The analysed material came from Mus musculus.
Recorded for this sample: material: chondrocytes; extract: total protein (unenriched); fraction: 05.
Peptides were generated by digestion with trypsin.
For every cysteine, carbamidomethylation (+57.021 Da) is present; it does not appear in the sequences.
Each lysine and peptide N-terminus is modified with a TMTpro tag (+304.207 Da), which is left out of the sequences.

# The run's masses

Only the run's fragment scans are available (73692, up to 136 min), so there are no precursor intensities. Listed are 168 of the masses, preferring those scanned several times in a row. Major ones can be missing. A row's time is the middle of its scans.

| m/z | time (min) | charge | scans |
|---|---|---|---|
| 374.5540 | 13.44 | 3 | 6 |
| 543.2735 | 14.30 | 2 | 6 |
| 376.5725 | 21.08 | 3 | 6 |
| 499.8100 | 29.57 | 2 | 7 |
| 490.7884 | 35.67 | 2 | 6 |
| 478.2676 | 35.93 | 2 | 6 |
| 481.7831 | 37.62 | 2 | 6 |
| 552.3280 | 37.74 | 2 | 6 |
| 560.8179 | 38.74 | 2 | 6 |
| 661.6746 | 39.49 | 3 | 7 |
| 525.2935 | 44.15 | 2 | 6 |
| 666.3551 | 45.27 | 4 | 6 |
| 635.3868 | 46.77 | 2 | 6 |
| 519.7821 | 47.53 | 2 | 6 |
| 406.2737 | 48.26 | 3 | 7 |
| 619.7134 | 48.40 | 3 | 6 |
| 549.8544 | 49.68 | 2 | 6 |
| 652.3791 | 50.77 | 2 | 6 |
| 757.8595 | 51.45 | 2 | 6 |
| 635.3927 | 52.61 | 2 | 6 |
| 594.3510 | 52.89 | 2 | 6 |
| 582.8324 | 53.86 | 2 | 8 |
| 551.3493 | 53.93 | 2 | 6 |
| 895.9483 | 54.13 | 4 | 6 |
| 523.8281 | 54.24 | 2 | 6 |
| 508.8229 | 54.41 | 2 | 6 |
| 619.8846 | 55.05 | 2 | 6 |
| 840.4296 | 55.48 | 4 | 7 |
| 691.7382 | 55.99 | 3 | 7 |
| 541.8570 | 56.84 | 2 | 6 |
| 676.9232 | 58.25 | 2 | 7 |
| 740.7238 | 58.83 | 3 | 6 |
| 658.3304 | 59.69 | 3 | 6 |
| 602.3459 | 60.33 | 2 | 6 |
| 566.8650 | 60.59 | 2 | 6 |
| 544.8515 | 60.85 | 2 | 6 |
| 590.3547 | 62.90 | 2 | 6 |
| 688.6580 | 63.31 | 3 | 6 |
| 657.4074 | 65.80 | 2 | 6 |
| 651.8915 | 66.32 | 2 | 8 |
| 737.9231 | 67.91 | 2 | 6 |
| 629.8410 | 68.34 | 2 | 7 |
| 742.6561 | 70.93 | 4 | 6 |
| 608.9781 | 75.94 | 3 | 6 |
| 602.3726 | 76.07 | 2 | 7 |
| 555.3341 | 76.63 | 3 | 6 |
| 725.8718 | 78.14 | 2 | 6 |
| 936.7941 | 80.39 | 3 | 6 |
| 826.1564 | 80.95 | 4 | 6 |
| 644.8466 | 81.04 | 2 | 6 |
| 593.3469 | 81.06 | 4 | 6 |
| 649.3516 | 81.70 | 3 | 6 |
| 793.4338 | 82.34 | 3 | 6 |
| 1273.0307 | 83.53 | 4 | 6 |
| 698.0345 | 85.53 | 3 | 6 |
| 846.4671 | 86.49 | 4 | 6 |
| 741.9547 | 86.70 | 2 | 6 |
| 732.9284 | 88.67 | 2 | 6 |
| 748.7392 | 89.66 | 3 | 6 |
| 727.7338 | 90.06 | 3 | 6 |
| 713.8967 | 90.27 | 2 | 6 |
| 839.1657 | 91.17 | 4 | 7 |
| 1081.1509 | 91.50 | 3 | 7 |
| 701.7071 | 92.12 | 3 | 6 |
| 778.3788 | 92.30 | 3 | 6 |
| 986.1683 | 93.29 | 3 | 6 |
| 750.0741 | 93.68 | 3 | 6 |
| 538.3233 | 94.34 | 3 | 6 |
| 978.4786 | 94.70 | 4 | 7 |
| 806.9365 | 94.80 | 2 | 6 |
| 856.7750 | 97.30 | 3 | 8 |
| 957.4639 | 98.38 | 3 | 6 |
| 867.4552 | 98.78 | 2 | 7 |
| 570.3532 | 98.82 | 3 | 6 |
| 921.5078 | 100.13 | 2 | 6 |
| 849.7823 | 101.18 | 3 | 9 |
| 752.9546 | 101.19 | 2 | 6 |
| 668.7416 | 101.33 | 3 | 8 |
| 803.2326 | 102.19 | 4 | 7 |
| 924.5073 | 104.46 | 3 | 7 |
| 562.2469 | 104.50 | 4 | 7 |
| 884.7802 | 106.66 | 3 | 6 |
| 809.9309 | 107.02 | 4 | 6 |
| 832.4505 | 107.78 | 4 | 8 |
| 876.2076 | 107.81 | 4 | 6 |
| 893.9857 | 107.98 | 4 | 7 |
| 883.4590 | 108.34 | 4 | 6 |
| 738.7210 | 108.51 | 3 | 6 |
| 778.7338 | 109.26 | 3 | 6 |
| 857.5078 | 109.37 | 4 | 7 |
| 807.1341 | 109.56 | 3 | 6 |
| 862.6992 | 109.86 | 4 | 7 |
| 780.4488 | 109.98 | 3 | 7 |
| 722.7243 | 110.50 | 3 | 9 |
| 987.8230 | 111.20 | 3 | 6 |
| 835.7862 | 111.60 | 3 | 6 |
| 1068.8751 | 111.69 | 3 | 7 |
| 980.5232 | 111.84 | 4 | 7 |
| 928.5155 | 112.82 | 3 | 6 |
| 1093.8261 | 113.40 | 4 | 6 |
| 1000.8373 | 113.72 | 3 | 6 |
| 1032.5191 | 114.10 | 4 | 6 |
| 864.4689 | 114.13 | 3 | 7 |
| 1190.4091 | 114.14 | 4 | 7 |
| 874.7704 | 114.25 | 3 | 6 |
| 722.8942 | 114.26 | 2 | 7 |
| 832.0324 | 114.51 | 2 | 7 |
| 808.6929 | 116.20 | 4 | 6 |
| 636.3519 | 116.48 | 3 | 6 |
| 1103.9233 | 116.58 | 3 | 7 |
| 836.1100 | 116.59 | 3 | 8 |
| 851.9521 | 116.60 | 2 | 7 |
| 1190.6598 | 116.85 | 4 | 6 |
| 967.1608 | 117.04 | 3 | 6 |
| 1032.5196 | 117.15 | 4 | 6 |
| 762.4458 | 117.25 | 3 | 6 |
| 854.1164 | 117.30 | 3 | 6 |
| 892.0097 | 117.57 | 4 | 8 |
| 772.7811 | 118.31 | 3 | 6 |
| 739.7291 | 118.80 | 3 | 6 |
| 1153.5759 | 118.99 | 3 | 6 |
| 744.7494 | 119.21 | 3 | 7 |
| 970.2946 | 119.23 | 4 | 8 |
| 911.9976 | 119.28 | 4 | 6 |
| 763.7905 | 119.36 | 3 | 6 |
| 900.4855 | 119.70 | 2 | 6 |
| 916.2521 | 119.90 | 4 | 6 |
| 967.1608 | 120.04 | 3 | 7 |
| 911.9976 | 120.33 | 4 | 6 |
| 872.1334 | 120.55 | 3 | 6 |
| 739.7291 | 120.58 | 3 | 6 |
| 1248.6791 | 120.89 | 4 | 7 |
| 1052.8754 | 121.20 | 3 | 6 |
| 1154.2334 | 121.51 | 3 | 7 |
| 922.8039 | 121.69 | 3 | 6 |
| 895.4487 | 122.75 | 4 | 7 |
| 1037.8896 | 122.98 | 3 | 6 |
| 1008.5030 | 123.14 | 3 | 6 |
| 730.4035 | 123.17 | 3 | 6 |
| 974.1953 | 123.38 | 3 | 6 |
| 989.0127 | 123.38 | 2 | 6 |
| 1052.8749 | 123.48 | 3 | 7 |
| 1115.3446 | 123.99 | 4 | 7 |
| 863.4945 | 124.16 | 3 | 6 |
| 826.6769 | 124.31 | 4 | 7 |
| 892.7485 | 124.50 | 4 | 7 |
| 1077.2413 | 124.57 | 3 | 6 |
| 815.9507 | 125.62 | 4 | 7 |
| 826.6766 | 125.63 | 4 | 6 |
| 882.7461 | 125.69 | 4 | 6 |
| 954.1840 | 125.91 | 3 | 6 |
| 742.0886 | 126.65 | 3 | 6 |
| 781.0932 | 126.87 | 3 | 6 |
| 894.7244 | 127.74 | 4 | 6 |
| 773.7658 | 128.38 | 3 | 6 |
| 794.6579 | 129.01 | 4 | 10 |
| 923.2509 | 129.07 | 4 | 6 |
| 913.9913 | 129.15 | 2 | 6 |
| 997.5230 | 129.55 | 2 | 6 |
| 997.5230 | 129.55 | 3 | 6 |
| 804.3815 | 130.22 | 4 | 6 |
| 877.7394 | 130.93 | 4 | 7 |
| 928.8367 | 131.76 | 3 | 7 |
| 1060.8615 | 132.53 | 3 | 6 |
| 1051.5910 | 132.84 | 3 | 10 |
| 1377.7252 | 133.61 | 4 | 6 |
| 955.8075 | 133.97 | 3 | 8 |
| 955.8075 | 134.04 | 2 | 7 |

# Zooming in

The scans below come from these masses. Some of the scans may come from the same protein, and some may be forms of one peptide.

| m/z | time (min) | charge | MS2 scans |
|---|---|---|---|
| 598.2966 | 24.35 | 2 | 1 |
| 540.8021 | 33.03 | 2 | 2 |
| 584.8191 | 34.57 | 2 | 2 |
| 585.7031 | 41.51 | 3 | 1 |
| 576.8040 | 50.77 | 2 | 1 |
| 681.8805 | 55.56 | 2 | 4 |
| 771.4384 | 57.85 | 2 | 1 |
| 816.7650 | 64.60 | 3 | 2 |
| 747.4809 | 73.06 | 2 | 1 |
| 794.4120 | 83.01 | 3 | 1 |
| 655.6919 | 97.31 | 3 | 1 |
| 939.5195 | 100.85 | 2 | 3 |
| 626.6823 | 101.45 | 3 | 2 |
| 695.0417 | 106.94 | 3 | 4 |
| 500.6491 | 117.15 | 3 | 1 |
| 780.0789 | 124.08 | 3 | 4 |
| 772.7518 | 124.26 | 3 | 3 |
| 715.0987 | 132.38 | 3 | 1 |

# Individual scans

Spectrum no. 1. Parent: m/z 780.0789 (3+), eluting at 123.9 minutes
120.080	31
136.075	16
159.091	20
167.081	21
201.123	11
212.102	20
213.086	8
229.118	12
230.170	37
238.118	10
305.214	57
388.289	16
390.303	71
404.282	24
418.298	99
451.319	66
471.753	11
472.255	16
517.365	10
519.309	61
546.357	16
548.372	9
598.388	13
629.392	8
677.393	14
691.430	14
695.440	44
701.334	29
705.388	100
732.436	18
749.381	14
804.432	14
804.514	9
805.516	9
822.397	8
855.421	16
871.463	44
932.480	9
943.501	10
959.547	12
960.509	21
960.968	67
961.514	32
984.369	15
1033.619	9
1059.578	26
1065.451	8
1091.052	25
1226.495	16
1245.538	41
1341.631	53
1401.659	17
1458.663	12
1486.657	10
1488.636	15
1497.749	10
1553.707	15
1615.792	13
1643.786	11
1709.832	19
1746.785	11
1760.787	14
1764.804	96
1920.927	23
Annotation:
451.32,y1
598.39,y2
695.44,y3
1497.75,y9
749.38,y9^2
1709.83,y11
855.42,y11^2
1920.93,y13
960.97,y13^2
418.30,b1
629.39,b3
1401.66,b9
1643.79,b11
390.30,a1
1615.79,a11
120.08,immonium F
305.21,cleaved tag
Putative peptide: IPNPDFFEDLEPFK with a sodium ion in place of a proton (+21.982 Da); the site is not settled
Match confidence: probable, 90%
Protein: Calnexin (Canx, P35564)

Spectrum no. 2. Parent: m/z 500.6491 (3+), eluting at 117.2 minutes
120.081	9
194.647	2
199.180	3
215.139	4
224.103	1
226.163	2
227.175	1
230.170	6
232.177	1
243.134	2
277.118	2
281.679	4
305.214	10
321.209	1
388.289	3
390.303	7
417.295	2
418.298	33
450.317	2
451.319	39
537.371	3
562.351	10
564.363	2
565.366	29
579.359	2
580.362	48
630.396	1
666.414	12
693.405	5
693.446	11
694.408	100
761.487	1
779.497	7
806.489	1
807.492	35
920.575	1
Annotation:
451.32,y1
226.16,y1^2
580.36,y2
693.45,y3
418.30,b1
565.37,b2
694.41,b3
807.49,b4
920.58,b5
562.35,y2-H2O
281.68,y2-H2O^2
390.30,a1
537.37,a2
666.41,a3
779.50,a4
199.18,internal LL-CO
215.14,internal EL-CO
227.18,internal LL
243.13,internal EL
277.12,internal FE
120.08,immonium F
305.21,cleaved tag
Putative peptide: LFELLEK
Match confidence: uncertain, 60%
Other possibilities: IFEILEK, uncertain, 40%
Mass alone cannot separate the I and L versions.
Protein: SWI/SNF-related matrix-associated actin-dependent regulator of chromatin subfamily A member 5 (Smarca5, Q91ZW3) (or a close relative)

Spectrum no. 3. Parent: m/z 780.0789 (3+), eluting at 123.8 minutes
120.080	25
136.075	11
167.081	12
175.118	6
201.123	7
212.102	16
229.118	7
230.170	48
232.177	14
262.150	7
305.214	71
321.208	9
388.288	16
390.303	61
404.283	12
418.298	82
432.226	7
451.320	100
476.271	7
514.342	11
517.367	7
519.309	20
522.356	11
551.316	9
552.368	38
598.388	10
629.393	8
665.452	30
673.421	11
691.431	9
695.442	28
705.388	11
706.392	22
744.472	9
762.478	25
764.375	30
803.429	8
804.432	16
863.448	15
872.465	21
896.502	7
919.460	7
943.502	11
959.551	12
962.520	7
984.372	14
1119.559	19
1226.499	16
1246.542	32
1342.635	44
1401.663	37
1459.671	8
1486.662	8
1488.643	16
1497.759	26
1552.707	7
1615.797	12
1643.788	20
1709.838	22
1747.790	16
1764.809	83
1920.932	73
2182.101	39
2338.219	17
The same precursor as scan 1 and at about the same time. A modification may sit on another residue here, which would move the fragments between the two sites. The peaks in common include scan 1's b9, b11, y1, y2, y3, y9, y11 and y13.
Annotation:
451.32,y1
598.39,y2
695.44,y3
1497.76,y9
1709.84,y11
1920.93,y13
418.30,b1
629.39,b3
1401.66,b9
1643.79,b11
390.30,a1
1615.80,a11
2338.22,parent
120.08,immonium F
305.21,cleaved tag
Putative peptide: IPNPDFFEDLEPFK plus a sodium ion in place of a proton (+21.982 Da), site not determined
Match confidence: probable, 90%
Protein: Calnexin (Canx, P35564)

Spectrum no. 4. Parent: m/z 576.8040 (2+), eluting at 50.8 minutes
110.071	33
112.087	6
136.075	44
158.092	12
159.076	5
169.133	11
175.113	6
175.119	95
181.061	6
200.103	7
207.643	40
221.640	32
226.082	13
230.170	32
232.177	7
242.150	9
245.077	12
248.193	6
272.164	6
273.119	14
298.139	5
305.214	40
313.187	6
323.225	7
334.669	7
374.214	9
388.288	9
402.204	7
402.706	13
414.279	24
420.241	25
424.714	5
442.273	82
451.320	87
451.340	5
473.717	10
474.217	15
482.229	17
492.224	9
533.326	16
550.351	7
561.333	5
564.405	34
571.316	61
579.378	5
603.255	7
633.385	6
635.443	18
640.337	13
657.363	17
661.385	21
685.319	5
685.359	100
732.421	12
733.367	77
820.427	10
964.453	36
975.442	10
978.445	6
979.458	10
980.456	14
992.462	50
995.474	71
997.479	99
Annotation:
175.12,y1
492.22,y4
733.37,y6
420.24,b1
533.33,b2
661.39,b3
732.42,b4
158.09,y1-NH3
273.12,y2-NH3
474.22,y4-H2O
603.26,y5-NH3
633.39,a3
313.19,internal LQA
112.09,immonium R-NH3
305.21,cleaved tag
Putative peptide: DLQAMDR
Match confidence: probable, 90%
Protein: SWI/SNF-related matrix-associated actin-dependent regulator of chromatin subfamily A member 5 (Smarca5, Q91ZW3) (or a close relative)

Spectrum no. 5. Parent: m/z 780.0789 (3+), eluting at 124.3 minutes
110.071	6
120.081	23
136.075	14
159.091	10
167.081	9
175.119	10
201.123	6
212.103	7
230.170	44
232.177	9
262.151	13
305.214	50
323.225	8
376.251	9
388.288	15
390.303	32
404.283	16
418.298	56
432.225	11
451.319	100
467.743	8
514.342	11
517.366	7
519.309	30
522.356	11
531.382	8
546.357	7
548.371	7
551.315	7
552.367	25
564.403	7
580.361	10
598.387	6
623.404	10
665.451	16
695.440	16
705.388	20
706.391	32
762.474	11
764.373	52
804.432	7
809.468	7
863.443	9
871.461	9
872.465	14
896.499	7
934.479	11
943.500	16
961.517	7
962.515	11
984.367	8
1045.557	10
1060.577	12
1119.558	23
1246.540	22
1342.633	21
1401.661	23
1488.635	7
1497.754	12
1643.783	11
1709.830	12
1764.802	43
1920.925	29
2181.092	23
The same precursor as scan 1 and at about the same time. A modification may sit on another residue here, which would move the fragments between the two sites. The peaks in common include that scan's b1, b9, b11, y1, y2, y3, y11 and y13.
Annotation:
451.32,y1
598.39,y2
695.44,y3
1709.83,y11
1920.93,y13
418.30,b1
1401.66,b9
1643.78,b11
390.30,a1
120.08,immonium F
305.21,cleaved tag
Putative peptide: IPNPDFFEDLEPFK and a sodium ion in place of a proton (+21.982 Da), position not fixed by the fragments
Match confidence: probable, 90%
Protein: Calnexin (Canx, P35564)

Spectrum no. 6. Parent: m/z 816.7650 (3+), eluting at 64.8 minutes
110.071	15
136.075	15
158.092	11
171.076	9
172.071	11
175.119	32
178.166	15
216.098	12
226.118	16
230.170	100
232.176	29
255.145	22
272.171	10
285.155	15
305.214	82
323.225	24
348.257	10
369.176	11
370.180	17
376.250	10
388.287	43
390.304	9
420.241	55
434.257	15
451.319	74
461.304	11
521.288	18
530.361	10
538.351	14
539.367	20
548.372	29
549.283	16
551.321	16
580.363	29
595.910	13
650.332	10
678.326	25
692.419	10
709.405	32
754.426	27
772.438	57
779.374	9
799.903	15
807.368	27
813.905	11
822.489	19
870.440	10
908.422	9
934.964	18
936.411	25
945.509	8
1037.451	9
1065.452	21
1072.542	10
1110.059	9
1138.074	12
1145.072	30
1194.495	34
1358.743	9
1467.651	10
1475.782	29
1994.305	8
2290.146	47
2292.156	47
Annotation:
451.32,y1
580.36,y2
709.41,y3
822.49,y4
692.42,y6^2
420.24,b1
549.28,b2
678.33,b3
807.37,b4
936.41,b5
1065.45,b6
1194.50,b7
813.91,b8^2
870.44,b9^2
934.96,b10^2
521.29,a2
650.33,a3
779.37,a4
908.42,a5
1037.45,a6
305.21,cleaved tag
Putative peptide: DEEEEEEKLEEK
Match confidence: secure, 99%
Protein: Calnexin (Canx, P35564)

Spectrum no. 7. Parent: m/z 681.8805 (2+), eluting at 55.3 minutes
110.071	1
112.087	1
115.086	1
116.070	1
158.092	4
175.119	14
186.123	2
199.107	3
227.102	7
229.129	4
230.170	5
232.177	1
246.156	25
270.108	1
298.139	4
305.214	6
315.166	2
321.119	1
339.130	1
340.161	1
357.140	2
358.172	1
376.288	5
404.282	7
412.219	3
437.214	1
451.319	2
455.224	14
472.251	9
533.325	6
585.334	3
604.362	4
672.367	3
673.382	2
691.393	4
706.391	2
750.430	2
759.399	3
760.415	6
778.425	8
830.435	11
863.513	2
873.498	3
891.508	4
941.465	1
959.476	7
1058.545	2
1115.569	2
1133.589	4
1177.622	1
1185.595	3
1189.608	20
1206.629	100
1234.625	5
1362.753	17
Annotation:
175.12,y1
246.16,y2
472.25,y4
585.33,y5
672.37,y6
759.40,y7
830.44,y8
959.48,y9
404.28,b1
533.33,b2
604.36,b3
691.39,b4
778.43,b5
891.51,b6
158.09,y1-NH3
229.13,y2-NH3
358.17,y3-NH3
455.22,y4-NH3
941.47,y9-H2O
673.38,b4-H2O
760.42,b5-H2O
873.50,b6-H2O
376.29,a1
750.43,a5
863.51,a6
1362.75,parent
199.11,internal PE-CO
227.10,internal PE
298.14,internal PEA
112.09,immonium R-NH3
305.21,cleaved tag
Putative peptide: VEASSLPEAR
Match confidence: secure, 99%
Protein: La-related protein 7 (Larp7, Q05CL8)

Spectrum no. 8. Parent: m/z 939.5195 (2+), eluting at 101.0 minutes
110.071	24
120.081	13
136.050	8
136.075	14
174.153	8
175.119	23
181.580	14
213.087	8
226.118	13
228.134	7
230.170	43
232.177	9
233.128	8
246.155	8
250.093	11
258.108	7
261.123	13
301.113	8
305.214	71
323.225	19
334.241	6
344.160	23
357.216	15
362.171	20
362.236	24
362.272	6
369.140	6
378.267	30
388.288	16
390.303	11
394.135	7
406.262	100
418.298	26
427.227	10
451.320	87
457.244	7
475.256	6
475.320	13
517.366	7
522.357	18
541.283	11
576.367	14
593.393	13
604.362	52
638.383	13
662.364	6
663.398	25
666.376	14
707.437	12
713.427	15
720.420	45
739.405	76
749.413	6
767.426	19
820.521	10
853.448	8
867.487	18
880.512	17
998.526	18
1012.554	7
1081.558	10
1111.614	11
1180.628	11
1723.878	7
Annotation:
451.32,y1
663.40,y3
720.42,y4
867.49,y5
998.53,y6
1111.61,y7
406.26,b1
666.38,b3
767.43,b4
880.51,b5
749.41,b4-H2O
378.27,a1
475.32,a2
638.38,a3
344.16,internal PYT-H2O
362.17,internal PYT
475.26,internal PYTI
120.08,immonium F
136.08,immonium Y
305.21,cleaved tag
Putative peptide: TPYTIMFGPDK
Match confidence: secure, 99%
Protein: Calnexin (Canx, P35564)

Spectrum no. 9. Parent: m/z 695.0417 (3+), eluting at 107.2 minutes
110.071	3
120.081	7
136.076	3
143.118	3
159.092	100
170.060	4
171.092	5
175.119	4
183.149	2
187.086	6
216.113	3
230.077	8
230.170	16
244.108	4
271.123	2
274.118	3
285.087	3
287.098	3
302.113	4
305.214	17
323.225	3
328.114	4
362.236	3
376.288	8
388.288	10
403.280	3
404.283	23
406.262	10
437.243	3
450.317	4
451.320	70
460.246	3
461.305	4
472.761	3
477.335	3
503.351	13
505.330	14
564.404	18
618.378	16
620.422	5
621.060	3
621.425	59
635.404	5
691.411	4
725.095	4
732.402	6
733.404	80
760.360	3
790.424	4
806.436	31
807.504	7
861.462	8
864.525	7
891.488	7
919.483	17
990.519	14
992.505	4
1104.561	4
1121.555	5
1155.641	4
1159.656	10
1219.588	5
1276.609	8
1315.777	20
Annotation:
451.32,y1
564.40,y2
621.43,y3
807.50,y4
864.53,y5
404.28,b1
503.35,b2
618.38,b3
733.40,b4
919.48,b5
990.52,b6
1104.56,b7
1219.59,b8
1276.61,b9
376.29,a1
891.49,a5
216.11,internal GW-CO
230.08,internal ND
244.11,internal GW
274.12,internal DW-CO
287.10,internal NDG
302.11,internal DW
159.09,immonium W
305.21,cleaved tag
Putative peptide: VVDDWANDGWGLK
Match confidence: secure, 99%
Protein: Calnexin (Canx, P35564)

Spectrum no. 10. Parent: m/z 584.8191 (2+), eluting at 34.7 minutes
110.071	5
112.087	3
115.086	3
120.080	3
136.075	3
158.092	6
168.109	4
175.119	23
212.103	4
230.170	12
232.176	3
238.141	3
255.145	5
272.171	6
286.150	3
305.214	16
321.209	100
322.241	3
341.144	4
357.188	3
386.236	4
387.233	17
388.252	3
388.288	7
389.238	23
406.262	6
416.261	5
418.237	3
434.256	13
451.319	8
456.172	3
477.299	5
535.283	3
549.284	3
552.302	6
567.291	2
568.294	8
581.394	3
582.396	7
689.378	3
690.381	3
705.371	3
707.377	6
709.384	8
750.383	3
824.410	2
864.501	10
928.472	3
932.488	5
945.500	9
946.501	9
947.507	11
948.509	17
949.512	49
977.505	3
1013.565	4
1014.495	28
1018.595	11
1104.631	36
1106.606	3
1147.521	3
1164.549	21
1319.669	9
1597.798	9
Annotation:
175.12,y1
416.26,y3
406.26,b1
477.30,b2
158.09,y1-NH3
286.15,y2-NH3
689.38,b4-CH4SO
977.51,b6-NH3
112.09,immonium R-NH3
305.21,cleaved tag
Putative peptide: TAM[Oxidation]ELQR
Match confidence: probable, 90%
Protein: SWI/SNF-related matrix-associated actin-dependent regulator of chromatin subfamily A member 5 (Smarca5, Q91ZW3)

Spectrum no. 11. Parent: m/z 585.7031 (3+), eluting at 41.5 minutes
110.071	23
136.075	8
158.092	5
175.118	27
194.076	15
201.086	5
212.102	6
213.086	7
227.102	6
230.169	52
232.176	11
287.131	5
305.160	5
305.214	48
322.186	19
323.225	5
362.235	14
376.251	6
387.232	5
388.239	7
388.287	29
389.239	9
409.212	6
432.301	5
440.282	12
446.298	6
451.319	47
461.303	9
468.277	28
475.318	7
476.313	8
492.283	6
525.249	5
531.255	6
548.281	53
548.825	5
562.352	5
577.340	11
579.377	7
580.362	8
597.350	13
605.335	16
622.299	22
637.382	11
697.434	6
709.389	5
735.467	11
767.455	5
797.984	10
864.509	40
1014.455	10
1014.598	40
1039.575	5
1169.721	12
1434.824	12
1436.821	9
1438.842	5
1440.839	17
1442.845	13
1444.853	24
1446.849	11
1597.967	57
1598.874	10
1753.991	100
Annotation:
451.32,y1
579.38,y2
767.46,y4
864.51,y5
697.43,y7^2
362.24,b1
446.30,b3^2
562.35,y2-NH3
305.21,cleaved tag
Putative peptide: GPKPSTQK
Match confidence: probable, 90%
Protein: SWI/SNF-related matrix-associated actin-dependent regulator of chromatin subfamily A member 5 (Smarca5, Q91ZW3)

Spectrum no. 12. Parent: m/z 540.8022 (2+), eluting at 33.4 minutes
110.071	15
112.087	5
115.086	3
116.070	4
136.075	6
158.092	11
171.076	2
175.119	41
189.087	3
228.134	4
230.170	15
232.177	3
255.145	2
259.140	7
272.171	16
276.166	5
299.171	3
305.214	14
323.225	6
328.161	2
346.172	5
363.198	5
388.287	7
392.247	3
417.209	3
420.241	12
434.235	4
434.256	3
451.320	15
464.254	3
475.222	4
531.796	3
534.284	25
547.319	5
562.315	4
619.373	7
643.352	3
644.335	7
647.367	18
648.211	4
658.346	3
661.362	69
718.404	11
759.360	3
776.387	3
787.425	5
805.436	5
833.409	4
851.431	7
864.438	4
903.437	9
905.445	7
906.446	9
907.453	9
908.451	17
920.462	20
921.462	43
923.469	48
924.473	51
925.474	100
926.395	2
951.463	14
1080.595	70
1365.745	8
Annotation:
175.12,y1
276.17,y2
363.20,y3
434.24,y4
547.32,y5
661.36,y6
420.24,b1
534.28,b2
647.37,b3
718.40,b4
805.44,b5
158.09,y1-NH3
259.14,y2-NH3
346.17,y3-NH3
417.21,y4-NH3
643.35,y6-H2O
644.34,y6-NH3
787.43,b5-H2O
392.25,a1
619.37,a3
531.80,parent-H2O^2
1080.60,parent
299.17,internal NLA
112.09,immonium R-NH3
305.21,cleaved tag
Putative peptide: DNLASTR
Match confidence: secure, 99%
Protein: Vacuolar protein sorting-associated protein 53 homolog (Vps53, Q8CCB4)

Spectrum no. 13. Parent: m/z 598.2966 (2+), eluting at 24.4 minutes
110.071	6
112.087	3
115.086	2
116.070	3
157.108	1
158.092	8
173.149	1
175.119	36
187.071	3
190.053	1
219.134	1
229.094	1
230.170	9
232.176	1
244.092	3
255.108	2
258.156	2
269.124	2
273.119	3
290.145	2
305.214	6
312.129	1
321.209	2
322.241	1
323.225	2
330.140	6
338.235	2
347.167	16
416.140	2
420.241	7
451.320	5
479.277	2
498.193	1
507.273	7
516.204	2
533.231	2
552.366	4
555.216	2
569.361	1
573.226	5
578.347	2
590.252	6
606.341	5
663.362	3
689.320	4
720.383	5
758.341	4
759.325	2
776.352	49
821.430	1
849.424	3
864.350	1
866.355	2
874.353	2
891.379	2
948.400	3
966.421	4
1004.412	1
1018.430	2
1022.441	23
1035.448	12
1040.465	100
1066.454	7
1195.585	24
Annotation:
175.12,y1
290.15,y2
347.17,y3
533.23,y5
590.25,y6
689.32,y7
776.35,y8
420.24,b1
507.27,b2
606.34,b3
663.36,b4
720.38,b5
849.42,b6
157.11,y1-H2O
158.09,y1-NH3
273.12,y2-NH3
330.14,y3-NH3
516.20,y5-NH3
573.23,y6-NH3
758.34,y8-H2O
759.33,y8-NH3
479.28,a2
578.35,a3
821.43,a6
1195.59,parent
187.07,internal GE
244.09,internal GGE
112.09,immonium R-NH3
305.21,cleaved tag
Putative peptide: DSVGGEGDR
Match confidence: secure, 99%
Protein: Acetyl-coenzyme A transporter 1 (Slc33a1, Q99J27)

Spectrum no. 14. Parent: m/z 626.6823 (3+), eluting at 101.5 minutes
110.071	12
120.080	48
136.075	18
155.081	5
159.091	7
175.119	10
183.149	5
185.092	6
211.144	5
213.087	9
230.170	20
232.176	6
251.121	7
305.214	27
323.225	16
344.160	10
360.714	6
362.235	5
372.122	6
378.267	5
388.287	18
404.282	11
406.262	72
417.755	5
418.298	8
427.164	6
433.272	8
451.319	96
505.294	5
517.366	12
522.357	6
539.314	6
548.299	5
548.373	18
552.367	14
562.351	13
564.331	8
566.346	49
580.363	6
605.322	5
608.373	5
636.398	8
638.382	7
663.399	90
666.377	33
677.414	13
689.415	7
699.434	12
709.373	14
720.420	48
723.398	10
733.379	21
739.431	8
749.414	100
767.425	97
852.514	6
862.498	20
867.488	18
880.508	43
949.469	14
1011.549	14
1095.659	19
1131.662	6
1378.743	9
Same neutral mass as scan 8, in a different charge state. The peaks in common include that scan's b1, b3, b4, b5, y1, y3, y4 and y5.
Annotation:
451.32,y1
566.35,y2
663.40,y3
720.42,y4
360.71,y4^2
867.49,y5
406.26,b1
666.38,b3
767.43,b4
880.51,b5
1011.55,b6
749.41,b4-H2O
862.50,b5-H2O
378.27,a1
638.38,a3
739.43,a4
852.51,a5
155.08,internal GP
185.09,internal PD-CO
213.09,internal PD
120.08,immonium F
136.08,immonium Y
305.21,cleaved tag
Putative peptide: TPYTIMFGPDK
Match confidence: secure, 99%
Protein: Calnexin (Canx, P35564)

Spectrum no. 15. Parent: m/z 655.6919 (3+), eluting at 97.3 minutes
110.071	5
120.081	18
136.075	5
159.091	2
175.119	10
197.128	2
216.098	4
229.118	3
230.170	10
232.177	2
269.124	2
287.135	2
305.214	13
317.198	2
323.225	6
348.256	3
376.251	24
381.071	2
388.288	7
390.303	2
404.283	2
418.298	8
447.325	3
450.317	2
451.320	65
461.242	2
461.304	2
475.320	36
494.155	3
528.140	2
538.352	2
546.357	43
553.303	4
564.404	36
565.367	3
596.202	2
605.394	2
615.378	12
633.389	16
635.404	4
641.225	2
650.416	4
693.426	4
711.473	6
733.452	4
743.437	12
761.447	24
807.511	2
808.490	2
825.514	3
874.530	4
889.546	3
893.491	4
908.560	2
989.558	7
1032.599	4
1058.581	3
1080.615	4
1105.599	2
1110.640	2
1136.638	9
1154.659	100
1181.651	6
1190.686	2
Annotation:
451.32,y1
376.25,b1
475.32,b2
633.39,b4
615.38,b4-H2O
348.26,a1
447.33,a2
605.39,a4
136.08,immonium Y
305.21,cleaved tag
Putative peptide: AVTGYPDPYGGEK isolated at M+3
Match confidence: secure, 99%
Protein: Epiplakin (Eppk1, Q8R0W0)

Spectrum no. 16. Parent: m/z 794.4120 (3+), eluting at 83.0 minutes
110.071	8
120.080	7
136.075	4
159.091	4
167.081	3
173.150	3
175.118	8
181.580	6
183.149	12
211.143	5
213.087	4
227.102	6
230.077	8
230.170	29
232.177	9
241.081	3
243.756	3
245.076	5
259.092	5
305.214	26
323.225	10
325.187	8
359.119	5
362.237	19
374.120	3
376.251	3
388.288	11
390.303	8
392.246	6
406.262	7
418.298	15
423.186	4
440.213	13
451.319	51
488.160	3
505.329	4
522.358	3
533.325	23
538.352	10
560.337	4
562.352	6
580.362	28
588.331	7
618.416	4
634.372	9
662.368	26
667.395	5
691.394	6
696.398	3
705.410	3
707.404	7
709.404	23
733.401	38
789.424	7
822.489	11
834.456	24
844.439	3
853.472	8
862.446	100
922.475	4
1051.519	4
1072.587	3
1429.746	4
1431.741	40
Annotation:
451.32,y1
580.36,y2
709.40,y3
822.49,y4
418.30,b1
533.33,b2
662.37,b3
733.40,b4
862.45,b5
1072.59,b7
562.35,y2-H2O
691.39,y3-H2O
844.44,b5-H2O
390.30,a1
505.33,a2
634.37,a3
705.41,a4
834.46,a5
183.15,internal PL-CO
211.14,internal PL
227.10,internal EP
230.08,internal ND
241.08,internal EE-H2O
245.08,internal DE
259.09,internal EE
325.19,internal PLN
359.12,internal NDE
374.12,internal DEE
440.21,internal PLND
488.16,internal NDEE
305.21,cleaved tag
Putative peptide: IDEAEPLNDEELEEK
Match confidence: secure, 99%
Protein: SWI/SNF-related matrix-associated actin-dependent regulator of chromatin subfamily A member 5 (Smarca5, Q91ZW3)

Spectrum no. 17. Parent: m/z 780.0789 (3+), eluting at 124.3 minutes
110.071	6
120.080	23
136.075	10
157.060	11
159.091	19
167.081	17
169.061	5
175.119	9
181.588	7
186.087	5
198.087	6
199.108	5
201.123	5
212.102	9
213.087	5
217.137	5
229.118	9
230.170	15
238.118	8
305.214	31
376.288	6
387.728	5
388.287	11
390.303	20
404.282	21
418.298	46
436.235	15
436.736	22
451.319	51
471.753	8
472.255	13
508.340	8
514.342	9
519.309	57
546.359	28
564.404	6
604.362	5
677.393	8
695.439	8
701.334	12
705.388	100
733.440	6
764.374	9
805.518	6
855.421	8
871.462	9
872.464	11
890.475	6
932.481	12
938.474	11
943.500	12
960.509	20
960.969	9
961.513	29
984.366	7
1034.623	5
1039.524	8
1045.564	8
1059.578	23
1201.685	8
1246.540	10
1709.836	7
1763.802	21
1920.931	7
Annotation: no assignments
Putative peptide: not identified

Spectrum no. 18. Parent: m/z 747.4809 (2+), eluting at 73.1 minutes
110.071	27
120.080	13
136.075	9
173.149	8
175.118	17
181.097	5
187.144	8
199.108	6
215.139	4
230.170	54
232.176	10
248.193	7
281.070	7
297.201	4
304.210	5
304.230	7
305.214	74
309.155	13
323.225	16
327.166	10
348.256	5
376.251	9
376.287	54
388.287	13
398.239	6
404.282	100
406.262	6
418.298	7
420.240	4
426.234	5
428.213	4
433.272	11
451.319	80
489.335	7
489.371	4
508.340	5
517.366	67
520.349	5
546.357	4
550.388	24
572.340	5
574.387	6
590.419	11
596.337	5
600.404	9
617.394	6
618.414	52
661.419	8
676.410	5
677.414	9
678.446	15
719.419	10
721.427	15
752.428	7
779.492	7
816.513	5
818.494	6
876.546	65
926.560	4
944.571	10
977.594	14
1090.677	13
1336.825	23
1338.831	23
Annotation:
451.32,y1
678.45,y3
977.59,y6
1090.68,y7
404.28,b1
517.37,b2
574.39,b3
816.51,b5
661.42,y3-NH3
376.29,a1
489.37,a2
305.21,cleaved tag
Putative peptide: VLGLELNK
Match confidence: probable, 95%
Protein: DNA excision repair protein ERCC-8 (Ercc8, Q8CFD5)

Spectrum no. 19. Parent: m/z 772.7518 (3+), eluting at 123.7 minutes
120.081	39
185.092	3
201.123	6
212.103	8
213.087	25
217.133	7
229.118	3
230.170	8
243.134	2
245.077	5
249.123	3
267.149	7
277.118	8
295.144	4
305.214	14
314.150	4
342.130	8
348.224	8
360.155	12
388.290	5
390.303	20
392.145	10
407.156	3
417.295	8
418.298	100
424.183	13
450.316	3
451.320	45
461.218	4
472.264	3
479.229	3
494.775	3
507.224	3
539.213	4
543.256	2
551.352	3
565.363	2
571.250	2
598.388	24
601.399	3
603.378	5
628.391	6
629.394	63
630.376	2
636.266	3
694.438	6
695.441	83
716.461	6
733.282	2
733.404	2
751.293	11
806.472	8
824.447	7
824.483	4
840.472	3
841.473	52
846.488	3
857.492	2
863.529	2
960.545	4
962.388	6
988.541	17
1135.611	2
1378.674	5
Relative to scan 1, this peptide measures about 21.98 Da lighter. The peaks in common include that scan's b1, b3, y1, y2 and y3.
Annotation:
451.32,y1
598.39,y2
695.44,y3
348.22,y3^2
824.48,y4
418.30,b1
629.39,b3
841.47,b5
988.54,b6
1135.61,b7
806.47,y4-H2O
824.45,b5-NH3
390.30,a1
601.40,a3
960.55,a6
185.09,internal PD-CO
201.12,internal DL-CO
212.10,internal PN
213.09,internal PD
229.12,internal DL
243.13,internal LE
245.08,internal ED
249.12,internal FE-CO
267.15,internal FF-CO
277.12,internal FE
295.14,internal FF
360.16,internal PDF
392.15,internal FED
424.18,internal FFE
507.22,internal PDFF
539.21,internal DFFE
571.25,internal PNPDF
636.27,internal PDFFE
751.29,internal PDFFED
120.08,immonium F
305.21,cleaved tag
Putative peptide: IPNPDFFEDLEPFK
Match confidence: secure, 99%
Protein: Calnexin (Canx, P35564)

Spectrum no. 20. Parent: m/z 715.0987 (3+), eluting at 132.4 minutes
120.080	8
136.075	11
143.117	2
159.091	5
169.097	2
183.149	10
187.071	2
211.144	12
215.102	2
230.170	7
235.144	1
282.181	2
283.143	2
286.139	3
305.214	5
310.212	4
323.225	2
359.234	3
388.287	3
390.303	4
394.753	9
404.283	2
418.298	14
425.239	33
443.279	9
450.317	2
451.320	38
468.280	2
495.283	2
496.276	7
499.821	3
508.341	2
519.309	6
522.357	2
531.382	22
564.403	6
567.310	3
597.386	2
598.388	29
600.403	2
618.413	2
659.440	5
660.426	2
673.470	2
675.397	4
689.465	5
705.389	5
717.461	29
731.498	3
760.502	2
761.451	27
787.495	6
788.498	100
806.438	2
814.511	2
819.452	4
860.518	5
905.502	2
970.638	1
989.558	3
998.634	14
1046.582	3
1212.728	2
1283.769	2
Annotation:
451.32,y1
598.39,y2
761.45,y3
860.52,y4
1046.58,y6
418.30,b1
531.38,b2
717.46,b3
788.50,b4
998.63,b6
1212.73,b8
1283.77,b9
390.30,a1
689.47,a3
760.50,a4
970.64,a6
169.10,internal AP
183.15,internal PL-CO
187.07,internal DA
211.14,internal PL
215.10,internal VD
282.18,internal APL
286.14,internal VDA
310.21,internal PLV
425.24,internal PLVD
496.28,internal PLVDA
120.08,immonium F
136.08,immonium Y
159.09,immonium W
305.21,cleaved tag
Putative peptide: LLWAPLVDAVYFK
Match confidence: secure, 99%
Protein: Acetyl-coenzyme A transporter 1 (Slc33a1, Q99J27)

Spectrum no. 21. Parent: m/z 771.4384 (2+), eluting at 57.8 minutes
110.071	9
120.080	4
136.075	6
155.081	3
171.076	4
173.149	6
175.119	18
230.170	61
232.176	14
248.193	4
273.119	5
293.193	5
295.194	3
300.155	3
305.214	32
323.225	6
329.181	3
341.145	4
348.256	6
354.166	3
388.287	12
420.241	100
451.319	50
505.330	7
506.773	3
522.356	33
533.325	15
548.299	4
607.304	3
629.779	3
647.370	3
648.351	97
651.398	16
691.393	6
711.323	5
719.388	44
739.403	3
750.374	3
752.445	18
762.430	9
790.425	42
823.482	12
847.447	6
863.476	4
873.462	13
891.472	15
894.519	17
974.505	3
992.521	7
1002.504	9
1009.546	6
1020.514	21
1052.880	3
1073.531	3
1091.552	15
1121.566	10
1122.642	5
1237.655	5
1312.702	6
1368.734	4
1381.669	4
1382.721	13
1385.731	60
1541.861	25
Annotation:
451.32,y1
522.36,y2
651.40,y3
752.45,y4
823.48,y5
894.52,y6
1009.55,y7
420.24,b1
533.33,b2
648.35,b3
719.39,b4
790.43,b5
891.47,b6
1020.51,b7
1091.55,b8
992.52,y7-NH3
873.46,b6-H2O
1002.50,b7-H2O
1073.53,b8-H2O
505.33,a2
691.39,a4
863.48,a6
762.43,parent-H2O^2
1541.86,parent
300.16,internal IDA
305.21,cleaved tag
Putative peptide: DIDAATEAK
Match confidence: secure, 99%
Protein: Oxysterol-binding protein-related protein 9 (Osbpl9, A2A8Z1)

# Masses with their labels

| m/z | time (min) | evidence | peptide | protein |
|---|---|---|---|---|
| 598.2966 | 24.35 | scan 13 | DSVGGEGDR | Slc33a1 |
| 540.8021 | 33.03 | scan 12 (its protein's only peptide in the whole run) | DNLASTR | Vps53 (rests on one peptide) |
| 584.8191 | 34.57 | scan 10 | TAM[Oxidation]ELQR | Smarca5 |
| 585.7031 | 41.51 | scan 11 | GPKPSTQK | Smarca5 |
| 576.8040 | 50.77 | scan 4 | DLQAMDR | Smarca5 (or a close relative) |
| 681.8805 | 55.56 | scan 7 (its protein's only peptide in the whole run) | VEASSLPEAR | Larp7 (rests on one peptide) |
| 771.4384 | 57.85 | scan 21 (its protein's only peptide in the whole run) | DIDAATEAK | Osbpl9 (rests on one peptide) |
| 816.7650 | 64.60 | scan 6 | DEEEEEEKLEEK | Canx |
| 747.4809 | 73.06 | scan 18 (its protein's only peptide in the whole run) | VLGLELNK | Ercc8 (rests on one peptide) |
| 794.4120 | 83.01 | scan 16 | IDEAEPLNDEELEEK | Smarca5 |
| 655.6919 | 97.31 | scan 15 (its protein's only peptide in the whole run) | AVTGYPDPYGGEK isolated at M+3 | Eppk1 (rests on one peptide) |
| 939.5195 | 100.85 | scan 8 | TPYTIMFGPDK | Canx |
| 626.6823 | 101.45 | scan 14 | TPYTIMFGPDK | Canx |
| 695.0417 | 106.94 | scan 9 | VVDDWANDGWGLK | Canx |
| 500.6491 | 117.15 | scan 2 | LFELLEK (I or L uncertain) | Smarca5 (or a close relative) |
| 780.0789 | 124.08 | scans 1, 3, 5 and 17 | IPNPDFFEDLEPFK plus a sodium ion in place of a proton (+21.982 Da), site not determined | Canx |
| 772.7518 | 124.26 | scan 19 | IPNPDFFEDLEPFK | Canx |
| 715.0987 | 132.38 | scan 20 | LLWAPLVDAVYFK | Slc33a1 |

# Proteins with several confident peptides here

- Scans 1, 3, 5, 6, 8, 9, 14 and 19: 4 peptides of Calnexin (Canx, P35564). These scans cover residues 184-194, 403-416, 447-459 and 539-550 of its 591 residues.
- Scans 2, 4, 10, 11 and 16: 5 peptides of SWI/SNF-related matrix-associated actin-dependent regulator of chromatin subfamily A member 5 (Smarca5, Q91ZW3). These scans cover residues 585-591, 780-786, 819-833, 992-998 and 1026-1033 of its 1051 residues. 2 of the peptides could also come from a close relative.
- Scans 13 and 20: 2 peptides of Acetyl-coenzyme A transporter 1 (Slc33a1, Q99J27). These scans cover residues 41-49 and 123-135 of its 550 residues.